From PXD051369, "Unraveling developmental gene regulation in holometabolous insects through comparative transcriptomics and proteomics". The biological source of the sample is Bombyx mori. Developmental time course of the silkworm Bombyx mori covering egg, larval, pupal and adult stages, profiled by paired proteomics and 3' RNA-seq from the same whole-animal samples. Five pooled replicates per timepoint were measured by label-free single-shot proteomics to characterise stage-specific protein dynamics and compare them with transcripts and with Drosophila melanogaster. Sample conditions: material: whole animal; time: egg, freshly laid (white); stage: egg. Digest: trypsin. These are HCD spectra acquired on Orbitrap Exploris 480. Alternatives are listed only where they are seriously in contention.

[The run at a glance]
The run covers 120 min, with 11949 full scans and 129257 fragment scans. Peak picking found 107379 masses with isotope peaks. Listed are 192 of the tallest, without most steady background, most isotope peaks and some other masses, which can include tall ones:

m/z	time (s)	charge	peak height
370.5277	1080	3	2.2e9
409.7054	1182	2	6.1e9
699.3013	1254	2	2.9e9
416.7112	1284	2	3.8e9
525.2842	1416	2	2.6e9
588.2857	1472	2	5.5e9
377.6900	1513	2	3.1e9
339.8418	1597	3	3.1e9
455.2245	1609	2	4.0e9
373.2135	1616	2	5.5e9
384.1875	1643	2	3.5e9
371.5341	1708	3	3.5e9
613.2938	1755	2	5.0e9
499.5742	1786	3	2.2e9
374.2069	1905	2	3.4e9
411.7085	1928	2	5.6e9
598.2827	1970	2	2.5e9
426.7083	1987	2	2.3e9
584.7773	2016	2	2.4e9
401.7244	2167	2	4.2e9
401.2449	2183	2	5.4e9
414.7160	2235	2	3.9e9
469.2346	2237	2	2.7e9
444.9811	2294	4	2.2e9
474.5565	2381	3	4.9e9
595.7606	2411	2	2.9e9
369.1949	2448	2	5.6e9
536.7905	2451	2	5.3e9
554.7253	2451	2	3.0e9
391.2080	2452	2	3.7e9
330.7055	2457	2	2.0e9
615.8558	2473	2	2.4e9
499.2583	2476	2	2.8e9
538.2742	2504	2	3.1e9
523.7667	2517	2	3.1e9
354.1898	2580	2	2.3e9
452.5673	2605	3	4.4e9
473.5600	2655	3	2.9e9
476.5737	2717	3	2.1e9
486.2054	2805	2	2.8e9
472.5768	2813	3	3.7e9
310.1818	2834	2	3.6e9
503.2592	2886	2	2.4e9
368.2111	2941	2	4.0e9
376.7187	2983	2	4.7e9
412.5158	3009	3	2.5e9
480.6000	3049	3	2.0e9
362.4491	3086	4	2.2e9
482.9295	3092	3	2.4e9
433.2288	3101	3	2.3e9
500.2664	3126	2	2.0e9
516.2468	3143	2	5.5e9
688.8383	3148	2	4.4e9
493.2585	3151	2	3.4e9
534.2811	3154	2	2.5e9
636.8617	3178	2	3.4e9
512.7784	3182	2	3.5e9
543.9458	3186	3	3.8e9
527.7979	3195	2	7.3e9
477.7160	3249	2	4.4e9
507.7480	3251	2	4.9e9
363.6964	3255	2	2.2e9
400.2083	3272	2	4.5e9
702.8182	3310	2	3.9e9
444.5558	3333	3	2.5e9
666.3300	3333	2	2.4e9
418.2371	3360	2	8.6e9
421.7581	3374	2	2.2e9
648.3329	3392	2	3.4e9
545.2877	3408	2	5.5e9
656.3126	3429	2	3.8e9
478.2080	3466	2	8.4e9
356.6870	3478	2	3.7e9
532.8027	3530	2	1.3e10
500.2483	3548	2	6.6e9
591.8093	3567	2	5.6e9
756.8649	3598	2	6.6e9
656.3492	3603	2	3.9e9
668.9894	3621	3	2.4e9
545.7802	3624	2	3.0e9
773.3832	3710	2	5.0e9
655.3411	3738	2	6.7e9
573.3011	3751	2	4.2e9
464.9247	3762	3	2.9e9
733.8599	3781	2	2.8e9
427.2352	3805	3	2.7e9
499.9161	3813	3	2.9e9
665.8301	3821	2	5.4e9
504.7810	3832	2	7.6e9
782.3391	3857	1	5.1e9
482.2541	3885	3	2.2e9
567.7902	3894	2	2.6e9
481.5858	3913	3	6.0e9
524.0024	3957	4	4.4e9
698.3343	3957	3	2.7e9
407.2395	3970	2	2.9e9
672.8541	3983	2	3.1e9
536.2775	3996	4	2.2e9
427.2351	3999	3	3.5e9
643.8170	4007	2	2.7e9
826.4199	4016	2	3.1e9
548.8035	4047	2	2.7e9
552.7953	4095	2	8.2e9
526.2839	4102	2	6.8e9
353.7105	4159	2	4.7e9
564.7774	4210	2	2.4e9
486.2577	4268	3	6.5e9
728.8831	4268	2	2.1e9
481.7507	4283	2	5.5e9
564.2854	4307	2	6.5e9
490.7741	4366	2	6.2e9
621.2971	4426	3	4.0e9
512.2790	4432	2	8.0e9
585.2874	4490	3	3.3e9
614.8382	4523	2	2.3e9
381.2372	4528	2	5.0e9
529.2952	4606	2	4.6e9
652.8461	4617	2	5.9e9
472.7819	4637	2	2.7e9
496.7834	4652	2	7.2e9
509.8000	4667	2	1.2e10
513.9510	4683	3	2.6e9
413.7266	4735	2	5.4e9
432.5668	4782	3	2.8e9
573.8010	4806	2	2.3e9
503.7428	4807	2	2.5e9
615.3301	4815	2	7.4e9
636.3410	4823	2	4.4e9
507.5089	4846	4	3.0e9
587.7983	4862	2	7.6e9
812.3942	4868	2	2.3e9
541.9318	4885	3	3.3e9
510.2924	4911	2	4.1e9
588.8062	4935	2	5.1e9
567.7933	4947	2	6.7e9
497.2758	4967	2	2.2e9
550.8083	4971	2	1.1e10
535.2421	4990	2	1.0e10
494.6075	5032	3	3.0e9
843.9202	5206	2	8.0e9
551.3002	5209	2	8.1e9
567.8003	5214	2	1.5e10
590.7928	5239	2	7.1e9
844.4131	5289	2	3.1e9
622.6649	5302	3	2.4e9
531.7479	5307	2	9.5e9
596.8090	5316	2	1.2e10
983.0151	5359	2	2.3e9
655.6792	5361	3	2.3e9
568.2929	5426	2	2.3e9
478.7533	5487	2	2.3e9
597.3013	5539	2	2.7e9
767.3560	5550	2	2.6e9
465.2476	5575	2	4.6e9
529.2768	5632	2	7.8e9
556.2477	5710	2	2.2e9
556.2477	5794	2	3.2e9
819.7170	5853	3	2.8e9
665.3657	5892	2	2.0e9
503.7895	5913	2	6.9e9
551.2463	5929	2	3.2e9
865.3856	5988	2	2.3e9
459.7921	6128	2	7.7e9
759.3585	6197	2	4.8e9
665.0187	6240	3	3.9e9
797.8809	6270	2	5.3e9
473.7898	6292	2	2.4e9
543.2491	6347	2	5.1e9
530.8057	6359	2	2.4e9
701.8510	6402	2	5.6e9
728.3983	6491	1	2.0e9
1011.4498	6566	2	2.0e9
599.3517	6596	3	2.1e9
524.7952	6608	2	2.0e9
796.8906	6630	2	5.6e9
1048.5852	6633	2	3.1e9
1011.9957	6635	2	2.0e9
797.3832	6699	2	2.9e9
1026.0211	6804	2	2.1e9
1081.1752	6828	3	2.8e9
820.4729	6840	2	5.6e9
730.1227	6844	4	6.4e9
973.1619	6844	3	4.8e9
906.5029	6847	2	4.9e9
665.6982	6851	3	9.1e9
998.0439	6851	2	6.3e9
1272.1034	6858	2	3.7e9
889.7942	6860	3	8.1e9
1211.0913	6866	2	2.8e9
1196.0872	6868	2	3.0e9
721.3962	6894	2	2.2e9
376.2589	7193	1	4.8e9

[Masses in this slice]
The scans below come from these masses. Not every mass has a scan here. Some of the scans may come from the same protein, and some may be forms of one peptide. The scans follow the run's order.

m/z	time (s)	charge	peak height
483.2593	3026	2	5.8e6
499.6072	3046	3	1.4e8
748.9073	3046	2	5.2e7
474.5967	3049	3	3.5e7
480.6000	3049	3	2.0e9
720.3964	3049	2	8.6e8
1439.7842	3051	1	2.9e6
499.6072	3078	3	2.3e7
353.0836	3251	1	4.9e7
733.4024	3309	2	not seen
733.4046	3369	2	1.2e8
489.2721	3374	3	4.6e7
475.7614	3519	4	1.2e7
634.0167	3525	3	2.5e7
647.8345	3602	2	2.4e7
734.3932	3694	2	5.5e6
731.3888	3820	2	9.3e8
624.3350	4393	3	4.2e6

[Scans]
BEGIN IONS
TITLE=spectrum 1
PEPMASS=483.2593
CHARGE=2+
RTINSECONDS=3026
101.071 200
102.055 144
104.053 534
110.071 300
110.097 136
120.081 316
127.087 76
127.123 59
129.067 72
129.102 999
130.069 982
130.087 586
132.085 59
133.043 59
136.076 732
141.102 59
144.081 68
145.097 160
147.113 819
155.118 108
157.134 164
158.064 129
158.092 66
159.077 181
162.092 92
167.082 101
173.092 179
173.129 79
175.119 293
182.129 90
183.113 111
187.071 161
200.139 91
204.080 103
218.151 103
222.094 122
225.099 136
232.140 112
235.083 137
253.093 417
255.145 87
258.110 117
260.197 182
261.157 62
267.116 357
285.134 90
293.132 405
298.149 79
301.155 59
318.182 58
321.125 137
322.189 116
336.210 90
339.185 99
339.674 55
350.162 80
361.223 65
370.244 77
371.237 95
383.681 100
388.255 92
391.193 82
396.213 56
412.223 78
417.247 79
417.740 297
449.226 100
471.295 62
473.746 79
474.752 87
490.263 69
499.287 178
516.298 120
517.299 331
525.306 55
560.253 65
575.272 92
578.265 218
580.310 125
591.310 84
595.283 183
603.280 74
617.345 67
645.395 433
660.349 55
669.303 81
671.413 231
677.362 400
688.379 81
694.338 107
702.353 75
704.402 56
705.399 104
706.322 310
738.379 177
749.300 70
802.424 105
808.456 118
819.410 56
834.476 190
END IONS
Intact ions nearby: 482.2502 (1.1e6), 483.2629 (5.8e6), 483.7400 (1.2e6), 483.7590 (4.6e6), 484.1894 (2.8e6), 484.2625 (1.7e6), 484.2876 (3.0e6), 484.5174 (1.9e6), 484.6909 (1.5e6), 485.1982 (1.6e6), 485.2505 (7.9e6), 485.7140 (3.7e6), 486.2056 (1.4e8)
Assignment: [+26.0157]-MYKEQIK
How sure: possible
Matched peaks:
m/z 101.071: immonium Q
m/z 102.055: immonium E
m/z 104.053: immonium M
m/z 129.102: y1-H2O+
m/z 130.069: a1+
m/z 130.087: y1-NH3+
m/z 136.076: immonium Y
m/z 147.113: y1+
m/z 158.064: b1+
m/z 260.197: y2+
m/z 293.132: a2+
m/z 321.125: b2+
m/z 370.244: y3-H2O+
m/z 388.255: y3+
m/z 449.226: b3+
m/z 474.752: precursor-NH3++
m/z 499.287: y4-H2O+
m/z 517.299: y4+
m/z 560.253: b4-H2O+
m/z 578.265: b4+
m/z 645.395: y5+
m/z 706.322: b5+
m/z 808.456: y6+
m/z 819.410: b6+

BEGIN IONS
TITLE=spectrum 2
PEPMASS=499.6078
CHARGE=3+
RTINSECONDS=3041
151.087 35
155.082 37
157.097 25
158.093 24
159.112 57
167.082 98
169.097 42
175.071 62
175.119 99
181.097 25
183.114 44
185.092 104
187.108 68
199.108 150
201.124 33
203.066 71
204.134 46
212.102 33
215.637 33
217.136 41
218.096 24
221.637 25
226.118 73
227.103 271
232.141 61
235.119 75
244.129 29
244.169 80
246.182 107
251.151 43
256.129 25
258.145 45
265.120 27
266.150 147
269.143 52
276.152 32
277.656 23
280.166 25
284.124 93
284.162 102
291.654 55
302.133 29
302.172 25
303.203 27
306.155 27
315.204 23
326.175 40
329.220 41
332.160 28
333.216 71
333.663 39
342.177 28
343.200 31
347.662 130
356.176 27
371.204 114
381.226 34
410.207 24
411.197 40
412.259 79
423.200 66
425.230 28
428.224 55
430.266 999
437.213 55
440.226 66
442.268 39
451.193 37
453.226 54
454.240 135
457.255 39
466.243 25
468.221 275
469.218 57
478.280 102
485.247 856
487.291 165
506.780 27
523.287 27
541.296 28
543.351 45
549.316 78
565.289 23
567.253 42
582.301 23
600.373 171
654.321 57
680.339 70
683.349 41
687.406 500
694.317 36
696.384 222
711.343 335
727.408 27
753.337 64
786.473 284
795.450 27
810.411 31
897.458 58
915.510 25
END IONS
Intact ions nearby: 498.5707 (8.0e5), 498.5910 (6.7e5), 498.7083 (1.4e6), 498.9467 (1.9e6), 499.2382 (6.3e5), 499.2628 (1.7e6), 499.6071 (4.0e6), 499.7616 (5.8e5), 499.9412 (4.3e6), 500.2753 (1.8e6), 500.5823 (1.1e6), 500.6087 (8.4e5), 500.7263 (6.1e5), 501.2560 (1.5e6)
Assignment: K[+57.0215]GQNPEVSGIPSVK
How sure: possible
Other candidates: [+57.0215]-KGQNPEVSGIPSVK [unlikely]
Matched peaks (first sequence):
m/z 157.097: internal PS-CO
m/z 159.112: internal VS-CO
m/z 167.082: internal PS-H2O
m/z 169.097: internal VS-H2O
m/z 185.092: internal PS
m/z 187.108: internal VS
m/z 199.108: internal PE-CO
m/z 212.102: internal NP
m/z 215.637: y4++
m/z 226.118: b2-NH3+
m/z 227.103: internal PE
m/z 244.129: internal VSG
m/z 246.182: y2+
m/z 258.145: internal SGI
m/z 266.150: internal PSV-H2O
m/z 284.162: internal PSV
m/z 291.654: b5++
m/z 315.204: y3-H2O+
m/z 333.216: y3+
m/z 347.662: b6-NH3++
m/z 356.176: b6++
m/z 371.204: b3+
m/z 412.259: y4-H2O+
m/z 430.266: y4+
m/z 457.255: a4+
m/z 468.221: b4-NH3+
m/z 469.218: b9-NH3++
m/z 485.247: b4+
m/z 543.351: y5+
m/z 582.301: b5+
m/z 600.373: y6+
m/z 683.349: a6+
m/z 687.406: y7+
m/z 694.317: b6-NH3+
m/z 711.343: b6+
m/z 786.473: y8+
m/z 810.411: b7+
m/z 915.510: y9+

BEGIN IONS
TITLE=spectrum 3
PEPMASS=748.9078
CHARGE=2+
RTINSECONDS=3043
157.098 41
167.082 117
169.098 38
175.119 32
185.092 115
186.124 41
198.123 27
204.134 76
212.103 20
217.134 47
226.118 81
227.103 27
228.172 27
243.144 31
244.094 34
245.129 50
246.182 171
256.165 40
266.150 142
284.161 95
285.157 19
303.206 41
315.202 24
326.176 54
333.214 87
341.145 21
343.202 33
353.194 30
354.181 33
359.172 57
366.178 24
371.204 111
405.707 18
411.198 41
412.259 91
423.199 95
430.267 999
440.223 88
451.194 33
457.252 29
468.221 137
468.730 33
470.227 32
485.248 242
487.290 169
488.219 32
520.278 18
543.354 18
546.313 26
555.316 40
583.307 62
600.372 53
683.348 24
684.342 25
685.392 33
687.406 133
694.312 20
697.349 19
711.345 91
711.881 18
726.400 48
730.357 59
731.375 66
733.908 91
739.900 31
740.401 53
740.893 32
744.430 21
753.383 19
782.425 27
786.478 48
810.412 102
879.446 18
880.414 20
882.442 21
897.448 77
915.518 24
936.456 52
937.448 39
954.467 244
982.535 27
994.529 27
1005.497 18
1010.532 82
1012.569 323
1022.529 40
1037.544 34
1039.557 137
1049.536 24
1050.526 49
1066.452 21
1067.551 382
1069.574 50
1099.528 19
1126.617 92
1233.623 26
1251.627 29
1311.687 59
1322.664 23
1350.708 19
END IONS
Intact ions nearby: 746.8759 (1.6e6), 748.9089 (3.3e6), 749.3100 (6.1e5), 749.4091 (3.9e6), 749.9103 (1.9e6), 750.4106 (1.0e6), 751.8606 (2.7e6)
Assignment: K[+57.0215]GQNPEVSGIPSVK
How sure: likely
Other candidates: [+57.0215]-KGQNPEVSGIPSVK [unlikely]
Matched peaks (first sequence):
m/z 157.098: internal PS-CO
m/z 167.082: internal PS-H2O
m/z 185.092: internal PS
m/z 212.103: internal NP
m/z 226.118: b2-NH3+
m/z 227.103: internal PE
m/z 228.172: y2-H2O+
m/z 243.144: b2+
m/z 246.182: y2+
m/z 266.150: internal PSV-H2O
m/z 284.161: internal PSV
m/z 315.202: y3-H2O+
m/z 333.214: y3+
m/z 341.145: internal NPE
m/z 353.194: b3-H2O+
m/z 354.181: b3-NH3+
m/z 371.204: b3+
m/z 405.707: b7++
m/z 412.259: y4-H2O+
m/z 430.267: y4+
m/z 440.223: b8-H2O++
m/z 457.252: a4+
m/z 468.221: b4-NH3+
m/z 468.730: b9-H2O++
m/z 470.227: internal PEVSG
m/z 485.248: b4+
m/z 543.354: y5+
m/z 583.307: internal PEVSGI
m/z 600.372: y6+
m/z 683.348: a6+
m/z 687.406: y7+
m/z 694.312: b6-NH3+
m/z 711.345: b6+
m/z 739.900: precursor-H2O++
m/z 740.401: precursor-NH3++
m/z 786.478: y8+
m/z 810.412: b7+
m/z 880.414: b8-NH3+
m/z 897.448: b8+
m/z 915.518: y9+
m/z 936.456: b9-H2O+
m/z 937.448: b9-NH3+
m/z 954.467: b9+
m/z 1012.569: y10+
m/z 1039.557: a10+
m/z 1049.536: b10-H2O+
m/z 1050.526: b10-NH3+
m/z 1067.551: b10+
m/z 1126.617: y11+
m/z 1233.623: b12-H2O+
m/z 1251.627: b12+
m/z 1311.687: y13+
m/z 1350.708: b13+

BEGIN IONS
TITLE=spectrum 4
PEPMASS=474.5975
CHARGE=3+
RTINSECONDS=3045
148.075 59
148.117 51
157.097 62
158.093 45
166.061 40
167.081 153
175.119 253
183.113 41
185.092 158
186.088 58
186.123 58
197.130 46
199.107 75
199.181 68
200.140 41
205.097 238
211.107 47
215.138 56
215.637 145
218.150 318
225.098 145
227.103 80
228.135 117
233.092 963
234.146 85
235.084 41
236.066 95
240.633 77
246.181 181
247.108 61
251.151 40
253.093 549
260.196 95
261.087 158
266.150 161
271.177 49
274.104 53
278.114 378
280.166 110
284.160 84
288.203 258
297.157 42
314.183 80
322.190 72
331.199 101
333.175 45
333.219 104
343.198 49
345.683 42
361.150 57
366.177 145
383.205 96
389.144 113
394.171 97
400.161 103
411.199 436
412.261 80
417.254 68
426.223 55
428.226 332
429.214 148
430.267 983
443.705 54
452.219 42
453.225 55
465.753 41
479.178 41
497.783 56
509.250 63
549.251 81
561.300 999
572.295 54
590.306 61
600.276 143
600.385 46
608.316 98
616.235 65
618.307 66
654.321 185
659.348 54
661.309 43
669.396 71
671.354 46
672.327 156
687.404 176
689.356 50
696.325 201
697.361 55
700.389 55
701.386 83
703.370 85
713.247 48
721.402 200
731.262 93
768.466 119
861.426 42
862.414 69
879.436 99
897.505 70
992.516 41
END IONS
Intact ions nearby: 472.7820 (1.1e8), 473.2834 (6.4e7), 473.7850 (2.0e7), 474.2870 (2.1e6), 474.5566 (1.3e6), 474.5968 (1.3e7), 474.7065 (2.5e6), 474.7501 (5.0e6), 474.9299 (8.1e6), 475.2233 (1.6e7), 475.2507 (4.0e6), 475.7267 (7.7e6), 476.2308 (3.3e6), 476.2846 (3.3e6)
Assignment: KGQNPEVS[-18.0106]GIPSVK
How sure: unlikely
Other candidates: KGQNPE[-18.0106]VSGIPSVK [unlikely]
Matched peaks (first sequence):
m/z 186.123: b2+
m/z 215.637: y4++
m/z 246.181: y2+
m/z 266.150: internal PSV-H2O
m/z 284.160: internal PSV
m/z 297.157: b3-NH3+
m/z 314.183: b3+
m/z 411.199: b4-NH3+
m/z 428.226: b4+
m/z 430.267: y4+
m/z 497.783: y10++
m/z 654.321: b6+
m/z 669.396: y7+
m/z 768.466: y8+
m/z 861.426: b9-H2O+
m/z 862.414: b9-NH3+
m/z 879.436: b9+
m/z 897.505: y9+
m/z 992.516: b10+

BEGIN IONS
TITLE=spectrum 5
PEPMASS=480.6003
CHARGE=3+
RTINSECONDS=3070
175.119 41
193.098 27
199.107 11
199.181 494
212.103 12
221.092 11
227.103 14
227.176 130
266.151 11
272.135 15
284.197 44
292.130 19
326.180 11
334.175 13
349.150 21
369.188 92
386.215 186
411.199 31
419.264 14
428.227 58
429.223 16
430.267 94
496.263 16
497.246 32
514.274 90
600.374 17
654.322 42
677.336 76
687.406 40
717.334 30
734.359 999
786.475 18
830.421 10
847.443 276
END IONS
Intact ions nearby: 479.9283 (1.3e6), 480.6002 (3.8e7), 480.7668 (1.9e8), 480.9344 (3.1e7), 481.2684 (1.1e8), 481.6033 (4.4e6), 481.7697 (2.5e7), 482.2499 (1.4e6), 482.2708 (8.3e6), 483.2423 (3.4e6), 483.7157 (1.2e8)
Assignment: KGQNPEVSGIPSVK
How sure: probable
Matched peaks:
m/z 411.199: b4-NH3+
m/z 428.227: b4+
m/z 430.267: y4+
m/z 600.374: y6+
m/z 654.322: b6+
m/z 687.406: y7+
m/z 786.475: y8+

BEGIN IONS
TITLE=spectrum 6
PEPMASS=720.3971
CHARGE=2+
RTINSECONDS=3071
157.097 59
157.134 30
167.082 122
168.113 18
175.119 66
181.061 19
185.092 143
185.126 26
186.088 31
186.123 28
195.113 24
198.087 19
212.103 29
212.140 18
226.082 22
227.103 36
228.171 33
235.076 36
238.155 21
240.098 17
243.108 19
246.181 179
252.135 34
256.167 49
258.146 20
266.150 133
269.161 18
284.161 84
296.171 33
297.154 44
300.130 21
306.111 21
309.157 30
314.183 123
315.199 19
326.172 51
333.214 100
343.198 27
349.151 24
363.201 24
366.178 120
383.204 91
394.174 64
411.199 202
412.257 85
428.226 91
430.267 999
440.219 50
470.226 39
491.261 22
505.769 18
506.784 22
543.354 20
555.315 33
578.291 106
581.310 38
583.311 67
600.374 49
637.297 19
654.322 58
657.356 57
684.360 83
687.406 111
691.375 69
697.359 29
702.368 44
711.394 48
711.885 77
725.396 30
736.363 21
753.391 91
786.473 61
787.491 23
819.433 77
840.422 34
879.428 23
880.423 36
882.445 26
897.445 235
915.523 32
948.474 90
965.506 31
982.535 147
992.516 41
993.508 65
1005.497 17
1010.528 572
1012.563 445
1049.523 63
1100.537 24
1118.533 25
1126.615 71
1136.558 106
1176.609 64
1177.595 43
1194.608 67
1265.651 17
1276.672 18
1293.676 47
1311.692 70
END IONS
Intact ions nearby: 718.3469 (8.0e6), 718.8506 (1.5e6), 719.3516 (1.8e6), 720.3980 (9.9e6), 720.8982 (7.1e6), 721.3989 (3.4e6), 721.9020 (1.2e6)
The same neutral mass as scan 5, at another charge and at about the same time. Shared peaks include that scan's b4+, b6+, y4+, y6+, y7+ and y8+.
Assignment: KGQNPEVSGIPSVK
How sure: confident
Matched peaks:
m/z 157.097: internal PS-CO
m/z 167.082: internal PS-H2O
m/z 168.113: b2-H2O+
m/z 185.092: internal PS
m/z 186.088: internal GQ
m/z 186.123: b2+
m/z 212.103: internal NP
m/z 227.103: internal PE
m/z 228.171: y2-H2O+
m/z 243.108: internal QN
m/z 246.181: y2+
m/z 258.146: internal SGI
m/z 266.150: internal PSV-H2O
m/z 284.161: internal PSV
m/z 296.171: b3-H2O+
m/z 297.154: b3-NH3+
m/z 300.130: internal GQN
m/z 314.183: b3+
m/z 326.172: internal PEV
m/z 333.214: y3+
m/z 411.199: b4-NH3+
m/z 412.257: y4-H2O+
m/z 428.226: b4+
m/z 430.267: y4+
m/z 440.219: b9-H2O++
m/z 470.226: internal PEVSG
m/z 505.769: b10++
m/z 506.784: y10++
m/z 543.354: y5+
m/z 583.311: internal PEVSGI
m/z 600.374: y6+
m/z 637.297: b6-NH3+
m/z 654.322: b6+
m/z 687.406: y7+
m/z 711.394: precursor-H2O++
m/z 711.885: precursor-NH3++
m/z 725.396: a7+
m/z 736.363: b7-NH3+
m/z 753.391: b7+
m/z 786.473: y8+
m/z 840.422: b8+
m/z 879.428: b9-H2O+
m/z 880.423: b9-NH3+
m/z 897.445: b9+
m/z 915.523: y9+
m/z 982.535: a10+
m/z 992.516: b10-H2O+
m/z 993.508: b10-NH3+
m/z 1010.528: b10+
m/z 1012.563: y10+
m/z 1126.615: y11+
m/z 1176.609: b12-H2O+
m/z 1177.595: b12-NH3+
m/z 1194.608: b12+
m/z 1293.676: b13+
m/z 1311.692: y13+

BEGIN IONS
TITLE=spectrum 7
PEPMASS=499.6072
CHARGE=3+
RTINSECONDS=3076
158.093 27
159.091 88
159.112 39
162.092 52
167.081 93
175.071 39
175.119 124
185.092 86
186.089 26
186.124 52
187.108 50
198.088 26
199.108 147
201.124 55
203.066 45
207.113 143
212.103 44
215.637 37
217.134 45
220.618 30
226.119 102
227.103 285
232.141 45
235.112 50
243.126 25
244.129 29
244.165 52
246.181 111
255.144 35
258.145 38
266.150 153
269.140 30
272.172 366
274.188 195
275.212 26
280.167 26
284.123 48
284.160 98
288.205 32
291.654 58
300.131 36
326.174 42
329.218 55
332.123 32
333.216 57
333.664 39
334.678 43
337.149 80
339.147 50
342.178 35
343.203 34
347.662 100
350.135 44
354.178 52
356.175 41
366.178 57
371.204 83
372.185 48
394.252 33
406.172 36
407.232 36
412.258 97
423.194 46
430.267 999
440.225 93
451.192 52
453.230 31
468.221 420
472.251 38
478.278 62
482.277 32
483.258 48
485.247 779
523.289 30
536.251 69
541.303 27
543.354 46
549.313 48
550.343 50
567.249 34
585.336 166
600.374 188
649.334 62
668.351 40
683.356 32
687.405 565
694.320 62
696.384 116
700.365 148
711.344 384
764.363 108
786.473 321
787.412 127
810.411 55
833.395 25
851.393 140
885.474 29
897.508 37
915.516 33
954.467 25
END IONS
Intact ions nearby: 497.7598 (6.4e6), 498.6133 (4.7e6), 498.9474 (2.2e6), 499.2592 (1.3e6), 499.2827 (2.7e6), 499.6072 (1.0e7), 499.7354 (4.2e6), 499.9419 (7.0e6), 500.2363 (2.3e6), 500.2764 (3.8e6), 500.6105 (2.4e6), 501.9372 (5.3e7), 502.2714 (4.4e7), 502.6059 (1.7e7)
Assignment: [+57.0215]-KGQNPEVSGIPSVK
How sure: possible
Other candidates: K[+57.0215]GQNPEVSGIPSVK [unlikely]
Matched peaks (first sequence):
m/z 158.093: internal GQ-CO
m/z 159.112: internal VS-CO
m/z 167.081: internal PS-H2O
m/z 185.092: internal PS
m/z 186.089: internal GQ
m/z 186.124: b1+
m/z 187.108: internal VS
m/z 199.108: internal PE-CO
m/z 212.103: internal NP
m/z 215.637: y4++
m/z 226.119: b2-NH3+
m/z 227.103: internal PE
m/z 243.126: b4++
m/z 244.129: internal VSG
m/z 246.181: y2+
m/z 258.145: internal SGI
m/z 266.150: internal PSV-H2O
m/z 284.160: internal PSV
m/z 291.654: b5++
m/z 300.131: internal GQN
m/z 326.174: internal PEV
m/z 333.216: y3+
m/z 347.662: b6-NH3++
m/z 354.178: b3-NH3+
m/z 356.175: b6++
m/z 371.204: b3+
m/z 412.258: y4-H2O+
m/z 430.267: y4+
m/z 440.225: b8-H2O++
m/z 468.221: b4-NH3+
m/z 485.247: b4+
m/z 543.354: y5+
m/z 600.374: y6+
m/z 687.405: y7+
m/z 694.320: b6-NH3+
m/z 711.344: b6+
m/z 786.473: y8+
m/z 810.411: b7+
m/z 897.508: y9-H2O+
m/z 915.516: y9+
m/z 954.467: b9+

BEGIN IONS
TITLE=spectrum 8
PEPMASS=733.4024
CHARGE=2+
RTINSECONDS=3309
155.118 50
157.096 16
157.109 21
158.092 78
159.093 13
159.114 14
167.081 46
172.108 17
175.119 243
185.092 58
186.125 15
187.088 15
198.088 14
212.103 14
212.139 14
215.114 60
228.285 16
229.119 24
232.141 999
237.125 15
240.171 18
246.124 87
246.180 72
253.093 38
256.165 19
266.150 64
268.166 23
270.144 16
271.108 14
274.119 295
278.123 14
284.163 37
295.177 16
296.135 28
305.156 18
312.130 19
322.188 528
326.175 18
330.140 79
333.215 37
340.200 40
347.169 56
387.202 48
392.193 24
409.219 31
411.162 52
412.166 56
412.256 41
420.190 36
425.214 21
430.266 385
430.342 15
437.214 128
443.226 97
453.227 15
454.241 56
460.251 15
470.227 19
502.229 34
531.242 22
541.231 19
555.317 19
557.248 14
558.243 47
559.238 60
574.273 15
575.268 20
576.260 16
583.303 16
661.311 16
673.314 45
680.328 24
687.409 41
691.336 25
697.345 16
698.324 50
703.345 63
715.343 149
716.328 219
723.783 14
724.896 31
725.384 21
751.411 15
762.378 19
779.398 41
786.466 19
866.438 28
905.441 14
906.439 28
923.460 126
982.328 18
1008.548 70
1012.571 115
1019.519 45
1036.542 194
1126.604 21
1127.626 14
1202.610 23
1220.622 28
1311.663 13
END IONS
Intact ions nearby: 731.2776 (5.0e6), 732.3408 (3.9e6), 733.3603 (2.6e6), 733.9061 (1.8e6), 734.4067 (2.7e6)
Relative to scan 6, the neutral mass is about 26.01 Da heavier. The peaks in common include scan 6's y2+, y3+, y4+, y7+, y8+, y10+ and y11+. Moved by the same mass: that scan's b2+ to 212.139, b3+ to 340.200, b4+ to 454.241, b6+ to 680.328, b7+ to 779.398.
Assignment: [+26.0157]-KGQNPEVSGIPSVK
How sure: probable
Matched peaks:
m/z 155.118: b1+
m/z 212.139: b2+
m/z 246.180: y2+
m/z 268.166: internal GIP
m/z 322.188: b3-H2O+
m/z 333.215: y3+
m/z 340.200: b3+
m/z 412.256: y4-H2O+
m/z 425.214: b8-NH3++
m/z 430.266: y4+
m/z 437.214: b4-NH3+
m/z 453.227: b9-H2O++
m/z 454.241: b4+
m/z 470.227: internal PEVSG
m/z 680.328: b6+
m/z 687.409: y7+
m/z 724.896: precursor-NH3++
m/z 751.411: a7+
m/z 762.378: b7-NH3+
m/z 779.398: b7+
m/z 786.466: y8+
m/z 866.438: b8+
m/z 905.441: b9-H2O+
m/z 906.439: b9-NH3+
m/z 923.460: b9+
m/z 1008.548: a10+
m/z 1012.571: y10+
m/z 1019.519: b10-NH3+
m/z 1036.542: b10+
m/z 1126.604: y11+
m/z 1202.610: b12-H2O+
m/z 1220.622: b12+

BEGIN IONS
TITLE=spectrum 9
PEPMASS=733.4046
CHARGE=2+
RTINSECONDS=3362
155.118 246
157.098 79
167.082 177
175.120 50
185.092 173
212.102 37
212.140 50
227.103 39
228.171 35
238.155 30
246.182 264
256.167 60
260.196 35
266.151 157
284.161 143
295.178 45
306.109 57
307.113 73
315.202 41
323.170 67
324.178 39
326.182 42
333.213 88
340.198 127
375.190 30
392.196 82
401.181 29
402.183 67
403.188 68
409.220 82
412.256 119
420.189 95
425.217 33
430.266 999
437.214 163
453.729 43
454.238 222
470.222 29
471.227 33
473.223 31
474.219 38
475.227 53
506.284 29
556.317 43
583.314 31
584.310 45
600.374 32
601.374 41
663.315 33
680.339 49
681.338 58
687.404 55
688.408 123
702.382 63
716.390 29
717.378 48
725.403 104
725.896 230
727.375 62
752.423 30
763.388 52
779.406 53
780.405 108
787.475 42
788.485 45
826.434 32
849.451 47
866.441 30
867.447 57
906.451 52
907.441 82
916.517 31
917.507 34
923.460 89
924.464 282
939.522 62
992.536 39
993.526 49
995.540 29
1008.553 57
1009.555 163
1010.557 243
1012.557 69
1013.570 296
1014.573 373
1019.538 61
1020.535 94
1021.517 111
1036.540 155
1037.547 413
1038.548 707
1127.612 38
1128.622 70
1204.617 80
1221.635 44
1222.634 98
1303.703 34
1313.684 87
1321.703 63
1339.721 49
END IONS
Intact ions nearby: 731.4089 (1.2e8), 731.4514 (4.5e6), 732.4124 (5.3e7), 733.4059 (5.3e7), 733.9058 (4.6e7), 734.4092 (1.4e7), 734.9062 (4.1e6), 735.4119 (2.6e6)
The same precursor as scan 8. Recurring here: that scan's b8+, b9+, b10+, y2+, y3+, y4+, y7+ and y10+.
Assignment: [+26.0157]-KGQNPEVSGIPSVK
How sure: probable
Matched peaks:
m/z 155.118: b1+
m/z 212.140: b2+
m/z 228.171: y2-H2O+
m/z 246.182: y2+
m/z 266.151: internal PSV-H2O
m/z 284.161: internal PSV
m/z 315.202: y3-H2O+
m/z 323.170: b3-NH3+
m/z 333.213: y3+
m/z 340.198: b3+
m/z 412.256: y4-H2O+
m/z 430.266: y4+
m/z 437.214: b4-NH3+
m/z 454.238: b4+
m/z 470.222: internal PEVSG
m/z 583.314: internal PEVSGI
m/z 600.374: y6+
m/z 663.315: b6-NH3+
m/z 680.339: b6+
m/z 687.404: y7+
m/z 779.406: b7+
m/z 866.441: b8+
m/z 923.460: b9+
m/z 995.540: y10-NH3+
m/z 1008.553: a10+
m/z 1012.557: y10+
m/z 1036.540: b10+

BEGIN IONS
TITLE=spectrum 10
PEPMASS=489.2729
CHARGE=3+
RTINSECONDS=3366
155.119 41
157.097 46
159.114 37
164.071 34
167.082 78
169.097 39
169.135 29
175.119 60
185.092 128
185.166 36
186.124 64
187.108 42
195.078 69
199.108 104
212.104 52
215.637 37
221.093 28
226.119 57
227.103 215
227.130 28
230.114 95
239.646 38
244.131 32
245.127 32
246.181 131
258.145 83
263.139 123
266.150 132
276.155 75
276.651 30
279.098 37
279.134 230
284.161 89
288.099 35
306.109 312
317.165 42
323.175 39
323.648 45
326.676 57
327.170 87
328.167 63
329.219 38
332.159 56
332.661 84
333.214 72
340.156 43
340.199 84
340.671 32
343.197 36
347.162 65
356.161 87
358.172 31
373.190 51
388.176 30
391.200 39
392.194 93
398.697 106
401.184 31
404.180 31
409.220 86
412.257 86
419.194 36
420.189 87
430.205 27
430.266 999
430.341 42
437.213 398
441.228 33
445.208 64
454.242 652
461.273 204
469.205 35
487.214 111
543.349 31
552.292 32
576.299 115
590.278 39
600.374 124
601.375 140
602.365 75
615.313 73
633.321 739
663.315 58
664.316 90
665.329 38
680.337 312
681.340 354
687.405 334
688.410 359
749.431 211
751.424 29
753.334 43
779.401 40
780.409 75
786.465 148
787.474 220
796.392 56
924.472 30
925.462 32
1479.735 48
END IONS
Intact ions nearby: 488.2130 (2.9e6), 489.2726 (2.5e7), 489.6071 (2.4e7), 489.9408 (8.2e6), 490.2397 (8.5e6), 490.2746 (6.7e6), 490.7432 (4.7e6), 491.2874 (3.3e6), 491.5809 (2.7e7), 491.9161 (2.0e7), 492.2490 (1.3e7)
Same neutral mass as scan 9, at another charge and at about the same time. Recurring here: scan 9's b4+, b6+, b7+, y2+, y3+, y4+, y6+ and y7+.
Assignment: [+26.0157]-KGQNPEVSGIPSVK
How sure: likely
Matched peaks:
m/z 155.119: b1+
m/z 215.637: y4++
m/z 226.119: internal VSG-H2O
m/z 244.131: internal VSG
m/z 246.181: y2+
m/z 258.145: internal SGI
m/z 266.150: internal PSV-H2O
m/z 276.155: b5++
m/z 284.161: internal PSV
m/z 323.175: b3-NH3+
m/z 332.159: b6-NH3++
m/z 333.214: y3+
m/z 340.199: b3+
m/z 340.671: b6++
m/z 412.257: y4-H2O+
m/z 430.266: y4+
m/z 437.213: b4-NH3+
m/z 454.242: b4+
m/z 469.205: internal QNPE
m/z 543.349: y5+
m/z 600.374: y6+
m/z 663.315: b6-NH3+
m/z 680.337: b6+
m/z 687.405: y7+
m/z 779.401: b7+
m/z 786.465: y8+

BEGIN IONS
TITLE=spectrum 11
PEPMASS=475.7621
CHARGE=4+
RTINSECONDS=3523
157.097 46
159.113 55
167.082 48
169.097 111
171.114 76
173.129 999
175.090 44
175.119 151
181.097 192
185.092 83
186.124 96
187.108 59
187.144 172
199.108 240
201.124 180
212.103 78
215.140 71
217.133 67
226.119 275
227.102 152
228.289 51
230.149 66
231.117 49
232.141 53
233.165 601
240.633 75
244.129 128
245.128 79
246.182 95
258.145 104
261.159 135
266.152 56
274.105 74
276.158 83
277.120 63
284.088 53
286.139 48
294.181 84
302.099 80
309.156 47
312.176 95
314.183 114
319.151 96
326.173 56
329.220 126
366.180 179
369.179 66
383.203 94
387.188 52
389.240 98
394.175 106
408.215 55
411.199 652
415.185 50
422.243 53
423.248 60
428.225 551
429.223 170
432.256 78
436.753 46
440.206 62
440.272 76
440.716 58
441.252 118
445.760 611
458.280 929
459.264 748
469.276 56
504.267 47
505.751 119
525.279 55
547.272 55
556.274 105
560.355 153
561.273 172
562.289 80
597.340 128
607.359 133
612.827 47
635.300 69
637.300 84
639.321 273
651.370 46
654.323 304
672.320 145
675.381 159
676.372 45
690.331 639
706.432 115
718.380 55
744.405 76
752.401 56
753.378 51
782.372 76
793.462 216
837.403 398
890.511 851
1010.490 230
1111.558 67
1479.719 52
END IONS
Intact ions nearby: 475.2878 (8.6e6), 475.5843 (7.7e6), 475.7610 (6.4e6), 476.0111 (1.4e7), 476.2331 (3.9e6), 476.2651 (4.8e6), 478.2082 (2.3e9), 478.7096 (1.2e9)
Against scan 6, this peptide measures about 460.24 Da heavier. Shared peaks include scan 6's b2+, b3+, b4+ and b6+. Moved by the same mass: scan 6's y2+ to 706.432 (y5+ here), y3+ to 793.462 (y6+ here), y4+ to 890.511 (y7+ here).
Assignment: KGQNPEVSGIPSVK[+57.0215]QFK
How sure: probable
Matched peaks:
m/z 169.097: b2-NH3+
m/z 186.124: b2+
m/z 226.119: internal VSG-H2O
m/z 244.129: internal VSG
m/z 258.145: internal SGI
m/z 294.181: y2+
m/z 314.183: b3+
m/z 319.151: b6-NH3++
m/z 326.173: internal PEV
m/z 411.199: b4-NH3+
m/z 422.243: y3+
m/z 428.225: b4+
m/z 436.753: y7-H2O++
m/z 440.716: b9-NH3++
m/z 445.760: y7++
m/z 459.264: y12+++
m/z 469.276: internal PSVK[+57.0215]
m/z 525.279: b5+
m/z 597.340: internal PSVK[+57.0215]Q
m/z 607.359: y4+
m/z 637.300: b6-NH3+
m/z 654.323: b6+
m/z 706.432: y5+
m/z 744.405: internal PSVK[+57.0215]QF
m/z 793.462: y6+
m/z 890.511: y7+

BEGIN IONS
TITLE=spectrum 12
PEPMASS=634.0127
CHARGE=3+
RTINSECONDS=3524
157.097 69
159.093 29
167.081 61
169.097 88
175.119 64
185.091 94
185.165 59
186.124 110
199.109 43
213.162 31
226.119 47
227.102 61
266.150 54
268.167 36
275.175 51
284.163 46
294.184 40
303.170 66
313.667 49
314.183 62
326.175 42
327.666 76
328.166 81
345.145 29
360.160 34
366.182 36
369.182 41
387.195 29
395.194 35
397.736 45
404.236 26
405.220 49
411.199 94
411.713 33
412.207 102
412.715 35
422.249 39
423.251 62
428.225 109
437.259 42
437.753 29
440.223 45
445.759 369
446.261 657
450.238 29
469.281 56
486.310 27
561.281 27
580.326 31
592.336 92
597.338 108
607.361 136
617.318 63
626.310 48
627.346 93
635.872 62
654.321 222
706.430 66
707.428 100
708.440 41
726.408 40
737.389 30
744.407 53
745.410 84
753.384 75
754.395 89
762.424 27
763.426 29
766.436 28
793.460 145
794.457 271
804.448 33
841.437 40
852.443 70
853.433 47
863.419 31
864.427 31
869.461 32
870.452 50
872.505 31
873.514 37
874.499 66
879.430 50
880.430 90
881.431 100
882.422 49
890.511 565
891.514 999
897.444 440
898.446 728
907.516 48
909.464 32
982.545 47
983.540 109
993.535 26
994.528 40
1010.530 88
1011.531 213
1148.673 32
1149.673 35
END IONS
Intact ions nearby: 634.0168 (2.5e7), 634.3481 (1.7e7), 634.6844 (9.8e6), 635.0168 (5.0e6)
Same neutral mass as scan 11, at another charge and at about the same time. Recurring here: scan 11's b4+, b6+, y2+, y4+, y5+, y6+, y7+ and y7++.
Assignment: KGQNPEVSGIPSVK[+57.0215]QFK
How sure: likely
Matched peaks:
m/z 169.097: b2-NH3+
m/z 186.124: b2+
m/z 266.150: internal PSV-H2O
m/z 268.167: internal GIP
m/z 284.163: internal PSV
m/z 294.184: y2+
m/z 314.183: b3+
m/z 327.666: b6++
m/z 405.220: y3-NH3+
m/z 411.199: b4-NH3+
m/z 411.713: b8-H2O++
m/z 412.207: b8-NH3++
m/z 428.225: b4+
m/z 440.223: b9-H2O++
m/z 445.759: y7++
m/z 469.281: internal PSVK[+57.0215]
m/z 597.338: internal PSVK[+57.0215]Q
m/z 607.361: y4+
m/z 654.321: b6+
m/z 706.430: y5+
m/z 744.407: internal PSVK[+57.0215]QF
m/z 753.384: b7+
m/z 793.460: y6+
m/z 872.505: y7-H2O+
m/z 879.430: b9-H2O+
m/z 880.430: b9-NH3+
m/z 881.431: b9-NH3+ M+1
m/z 890.511: y7+
m/z 897.444: b9+
m/z 1010.530: b10+

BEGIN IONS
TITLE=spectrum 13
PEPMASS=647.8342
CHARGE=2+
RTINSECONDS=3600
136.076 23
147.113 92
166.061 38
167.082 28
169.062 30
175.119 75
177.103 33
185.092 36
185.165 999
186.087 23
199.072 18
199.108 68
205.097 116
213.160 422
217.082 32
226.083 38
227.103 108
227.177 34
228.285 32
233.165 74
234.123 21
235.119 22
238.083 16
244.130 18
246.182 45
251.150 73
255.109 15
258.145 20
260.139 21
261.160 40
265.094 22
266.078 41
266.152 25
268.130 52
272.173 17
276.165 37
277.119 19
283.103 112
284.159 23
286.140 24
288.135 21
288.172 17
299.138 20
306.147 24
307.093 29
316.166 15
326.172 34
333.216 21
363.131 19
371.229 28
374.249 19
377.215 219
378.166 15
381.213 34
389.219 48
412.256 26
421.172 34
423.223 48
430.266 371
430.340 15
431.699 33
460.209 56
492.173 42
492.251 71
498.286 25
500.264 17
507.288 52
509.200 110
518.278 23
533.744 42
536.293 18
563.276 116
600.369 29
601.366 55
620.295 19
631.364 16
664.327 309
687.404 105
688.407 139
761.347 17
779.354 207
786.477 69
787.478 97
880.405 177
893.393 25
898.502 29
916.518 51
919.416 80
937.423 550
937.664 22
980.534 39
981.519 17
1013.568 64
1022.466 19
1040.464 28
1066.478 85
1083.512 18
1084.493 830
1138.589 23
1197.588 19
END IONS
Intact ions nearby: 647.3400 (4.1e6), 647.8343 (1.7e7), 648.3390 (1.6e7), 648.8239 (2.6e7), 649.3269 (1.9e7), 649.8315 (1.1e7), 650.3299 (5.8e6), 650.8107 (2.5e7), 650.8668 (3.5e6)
Relative to scan 5, the neutral mass is about 145.13 Da lighter. Recurring here: scan 5's y4+, y6+, y7+ and y8+. Shifted by that mass: scan 5's b4+ to 283.103 (b3+ here), b6+ to 509.200 (b5+ here).
Assignment: GQN[-17.0265]PEVSGIPSVK
How sure: likely
Matched peaks:
m/z 147.113: y1+
m/z 169.062: b2-NH3+
m/z 186.087: b2+
m/z 246.182: y2+
m/z 255.109: a3+
m/z 265.094: b3-H2O+
m/z 266.078: b3-NH3+
m/z 283.103: b3+
m/z 333.216: y3+
m/z 363.131: b4-NH3+
m/z 412.256: y4-H2O+
m/z 430.266: y4+
m/z 492.173: b5-NH3+
m/z 509.200: b5+
m/z 600.369: y6+
m/z 687.404: y7+
m/z 786.477: y8+

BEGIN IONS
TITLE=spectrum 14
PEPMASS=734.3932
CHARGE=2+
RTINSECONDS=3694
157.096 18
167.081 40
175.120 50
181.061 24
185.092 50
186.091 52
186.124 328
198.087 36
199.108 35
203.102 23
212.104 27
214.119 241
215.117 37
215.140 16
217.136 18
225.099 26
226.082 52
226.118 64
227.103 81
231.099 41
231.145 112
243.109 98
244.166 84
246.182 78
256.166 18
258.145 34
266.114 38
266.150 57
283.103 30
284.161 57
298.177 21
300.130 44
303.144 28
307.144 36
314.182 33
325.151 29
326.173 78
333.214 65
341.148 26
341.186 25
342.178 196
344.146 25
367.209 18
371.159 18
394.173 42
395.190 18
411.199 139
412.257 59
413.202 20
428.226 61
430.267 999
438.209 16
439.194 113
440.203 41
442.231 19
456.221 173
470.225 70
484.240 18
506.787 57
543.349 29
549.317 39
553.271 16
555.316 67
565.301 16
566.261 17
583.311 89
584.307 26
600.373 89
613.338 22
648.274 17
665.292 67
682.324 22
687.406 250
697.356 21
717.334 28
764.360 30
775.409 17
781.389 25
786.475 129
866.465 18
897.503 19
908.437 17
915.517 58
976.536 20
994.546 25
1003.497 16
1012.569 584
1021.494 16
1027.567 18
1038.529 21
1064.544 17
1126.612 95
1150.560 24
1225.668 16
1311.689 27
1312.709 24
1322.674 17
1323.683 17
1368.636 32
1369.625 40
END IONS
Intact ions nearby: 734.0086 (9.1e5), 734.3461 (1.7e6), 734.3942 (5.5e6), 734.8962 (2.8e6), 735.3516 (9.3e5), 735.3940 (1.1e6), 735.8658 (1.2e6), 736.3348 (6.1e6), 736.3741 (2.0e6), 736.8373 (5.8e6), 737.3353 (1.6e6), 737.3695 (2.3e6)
Against scan 6, this peptide measures about 27.99 Da heavier. Shared peaks include scan 6's y6+, y7+, y8+, y9+, y10+, y10++, y11+ and y13+. Moved by the same mass: scan 6's b2+ to 214.119, b3+ to 342.178, b4+ to 456.221, b6+ to 682.324, b7+ to 781.389.
Assignment: [+27.9949]-KGQNPEVSGIPSVK
How sure: possible
Other candidates: K[+27.9949]GQNPEVSGIPSVK [unlikely]
Matched peaks (first sequence):
m/z 157.096: b1+
m/z 167.081: internal PS-H2O
m/z 185.092: internal PS
m/z 186.124: a2+
m/z 199.108: internal PE-CO
m/z 212.104: internal NP
m/z 214.119: b2+
m/z 227.103: internal PE
m/z 243.109: internal QN
m/z 246.182: y2+
m/z 258.145: internal SGI
m/z 266.150: internal PSV-H2O
m/z 284.161: internal PSV
m/z 298.177: internal IPS
m/z 300.130: internal GQN
m/z 314.182: a3+
m/z 325.151: b3-NH3+
m/z 326.173: internal PEV
m/z 333.214: y3+
m/z 341.148: internal NPE
m/z 342.178: b3+
m/z 412.257: y4-H2O+
m/z 413.202: internal PEVS
m/z 428.226: a4+
m/z 430.267: y4+
m/z 438.209: b4-H2O+
m/z 439.194: b4-NH3+
m/z 456.221: b4+
m/z 470.225: internal PEVSG
m/z 506.787: y10++
m/z 543.349: y5+
m/z 553.271: b5+
m/z 583.311: internal PEVSGI
m/z 600.373: y6+
m/z 665.292: b6-NH3+
m/z 682.324: b6+
m/z 687.406: y7+
m/z 764.360: b7-NH3+
m/z 781.389: b7+
m/z 786.475: y8+
m/z 897.503: y9-H2O+
m/z 915.517: y9+
m/z 1012.569: y10+
m/z 1021.494: b10-NH3+
m/z 1038.529: b10+
m/z 1126.612: y11+
m/z 1311.689: y13+

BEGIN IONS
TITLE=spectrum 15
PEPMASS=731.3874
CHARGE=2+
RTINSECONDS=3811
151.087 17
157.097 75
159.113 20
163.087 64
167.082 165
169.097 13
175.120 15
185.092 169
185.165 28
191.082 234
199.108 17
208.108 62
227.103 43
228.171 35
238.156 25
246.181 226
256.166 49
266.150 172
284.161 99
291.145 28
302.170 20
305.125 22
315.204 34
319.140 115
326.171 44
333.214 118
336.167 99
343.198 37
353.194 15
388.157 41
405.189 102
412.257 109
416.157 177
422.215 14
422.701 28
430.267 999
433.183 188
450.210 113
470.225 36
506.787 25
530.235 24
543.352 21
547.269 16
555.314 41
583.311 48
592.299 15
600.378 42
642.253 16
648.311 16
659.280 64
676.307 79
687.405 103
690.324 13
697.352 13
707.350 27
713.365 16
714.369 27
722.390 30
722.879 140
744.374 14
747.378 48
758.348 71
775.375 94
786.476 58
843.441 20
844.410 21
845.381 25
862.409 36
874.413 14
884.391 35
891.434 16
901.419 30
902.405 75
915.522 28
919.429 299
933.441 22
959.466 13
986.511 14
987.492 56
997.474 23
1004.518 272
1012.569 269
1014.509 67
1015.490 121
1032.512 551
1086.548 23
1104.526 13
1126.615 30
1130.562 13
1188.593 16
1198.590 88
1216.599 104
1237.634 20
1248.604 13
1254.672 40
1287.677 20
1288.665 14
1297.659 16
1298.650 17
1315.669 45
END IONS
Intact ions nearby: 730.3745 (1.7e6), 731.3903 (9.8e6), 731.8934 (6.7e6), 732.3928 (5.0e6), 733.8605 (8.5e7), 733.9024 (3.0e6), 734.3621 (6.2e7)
Assignment: unassigned

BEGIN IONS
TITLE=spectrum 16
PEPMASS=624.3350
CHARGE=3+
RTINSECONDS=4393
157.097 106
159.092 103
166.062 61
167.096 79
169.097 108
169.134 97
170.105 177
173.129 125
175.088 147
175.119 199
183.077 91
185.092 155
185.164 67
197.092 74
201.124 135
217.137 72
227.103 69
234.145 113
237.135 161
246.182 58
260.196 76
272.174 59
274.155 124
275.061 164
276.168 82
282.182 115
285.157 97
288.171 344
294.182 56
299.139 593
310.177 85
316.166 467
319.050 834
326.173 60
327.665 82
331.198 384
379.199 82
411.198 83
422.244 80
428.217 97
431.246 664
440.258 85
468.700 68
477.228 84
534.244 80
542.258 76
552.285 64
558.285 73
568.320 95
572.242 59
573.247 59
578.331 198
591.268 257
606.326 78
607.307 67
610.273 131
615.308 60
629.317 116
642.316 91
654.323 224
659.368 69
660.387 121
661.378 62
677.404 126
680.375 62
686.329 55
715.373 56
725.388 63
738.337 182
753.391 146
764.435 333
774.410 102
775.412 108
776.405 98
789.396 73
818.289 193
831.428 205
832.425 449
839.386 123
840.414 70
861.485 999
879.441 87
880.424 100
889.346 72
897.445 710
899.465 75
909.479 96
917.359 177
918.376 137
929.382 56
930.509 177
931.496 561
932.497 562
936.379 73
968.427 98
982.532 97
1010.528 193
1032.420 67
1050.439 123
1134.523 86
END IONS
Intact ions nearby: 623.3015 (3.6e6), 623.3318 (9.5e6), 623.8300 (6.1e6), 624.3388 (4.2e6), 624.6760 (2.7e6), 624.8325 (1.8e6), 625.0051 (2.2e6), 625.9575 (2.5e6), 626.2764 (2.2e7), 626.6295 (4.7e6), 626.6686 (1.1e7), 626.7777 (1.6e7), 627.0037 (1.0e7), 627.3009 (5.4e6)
Compared with scan 11, this peptide measures about 29.04 Da lighter. The peaks in common include that scan's b6+, y2+ and y3+. Shifted by that mass, divided by the ion's charge: scan 11's y4+ to 578.331, y5+ to 677.404, y6+ to 764.435, y7+ to 861.485, y7++ to 431.246.
Assignment: KGQNPEVSGIPSVK[+27.9949]QFK
How sure: probable
Other candidates: KGQNPEVSGIPSVKQFK[+27.9949] [unlikely]
Matched peaks (first sequence):
m/z 169.097: b2-NH3+
m/z 294.182: y2+
m/z 326.173: internal PEV
m/z 327.665: b6++
m/z 411.198: b4-NH3+
m/z 422.244: y3+
m/z 431.246: y7++
m/z 578.331: y4+
m/z 654.323: b6+
m/z 677.404: y5+
m/z 725.388: b14++
m/z 753.391: b7+
m/z 764.435: y6+
m/z 861.485: y7+
m/z 879.441: b9-H2O+
m/z 880.424: b9-NH3+
m/z 897.445: b9+
m/z 982.532: a10+
m/z 1010.528: b10+

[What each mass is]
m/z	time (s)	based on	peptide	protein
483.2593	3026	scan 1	[+26.0157]-MYKEQIK (only a guess)	VG, if the peptide is right
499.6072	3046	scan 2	K[+57.0215]GQNPEVSGIPSVK (only a guess)	VG, if the peptide is right
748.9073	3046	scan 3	K[+57.0215]GQNPEVSGIPSVK (site uncertain)	VG
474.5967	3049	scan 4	KGQNPEVS[-18.0106]GIPSVK (only a guess)	VG, if the peptide is right
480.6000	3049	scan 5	KGQNPEVSGIPSVK	VG
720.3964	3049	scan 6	KGQNPEVSGIPSVK	VG
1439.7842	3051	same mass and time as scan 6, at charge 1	KGQNPEVSGIPSVK	VG
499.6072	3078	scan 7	[+57.0215]-KGQNPEVSGIPSVK (only a guess)	VG, if the peptide is right
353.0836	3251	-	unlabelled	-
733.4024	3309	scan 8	[+26.0157]-KGQNPEVSGIPSVK	VG
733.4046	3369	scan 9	[+26.0157]-KGQNPEVSGIPSVK	VG
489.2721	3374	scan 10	[+26.0157]-KGQNPEVSGIPSVK (uncertain)	VG, if the peptide is right
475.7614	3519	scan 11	KGQNPEVSGIPSVK[+57.0215]QFK	VG
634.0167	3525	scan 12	KGQNPEVSGIPSVK[+57.0215]QFK (uncertain)	VG, if the peptide is right
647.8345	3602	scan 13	GQN[-17.0265]PEVSGIPSVK (uncertain)	VG, if the peptide is right
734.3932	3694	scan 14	[+27.9949]-KGQNPEVSGIPSVK (site uncertain)	VG
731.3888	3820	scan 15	unlabelled	-
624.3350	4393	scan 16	KGQNPEVSGIPSVK[+27.9949]QFK (site uncertain)	VG

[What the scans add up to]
- Scans 3, 5, 6, 8, 9, 11, 14 and 16: 2 peptides of Vitellogenin (VG, Q27309). These scans cover residues 1759-1775 of its 1782 residues. Scans 1, 2, 4, 7, 10, 12 and 13 may belong here too.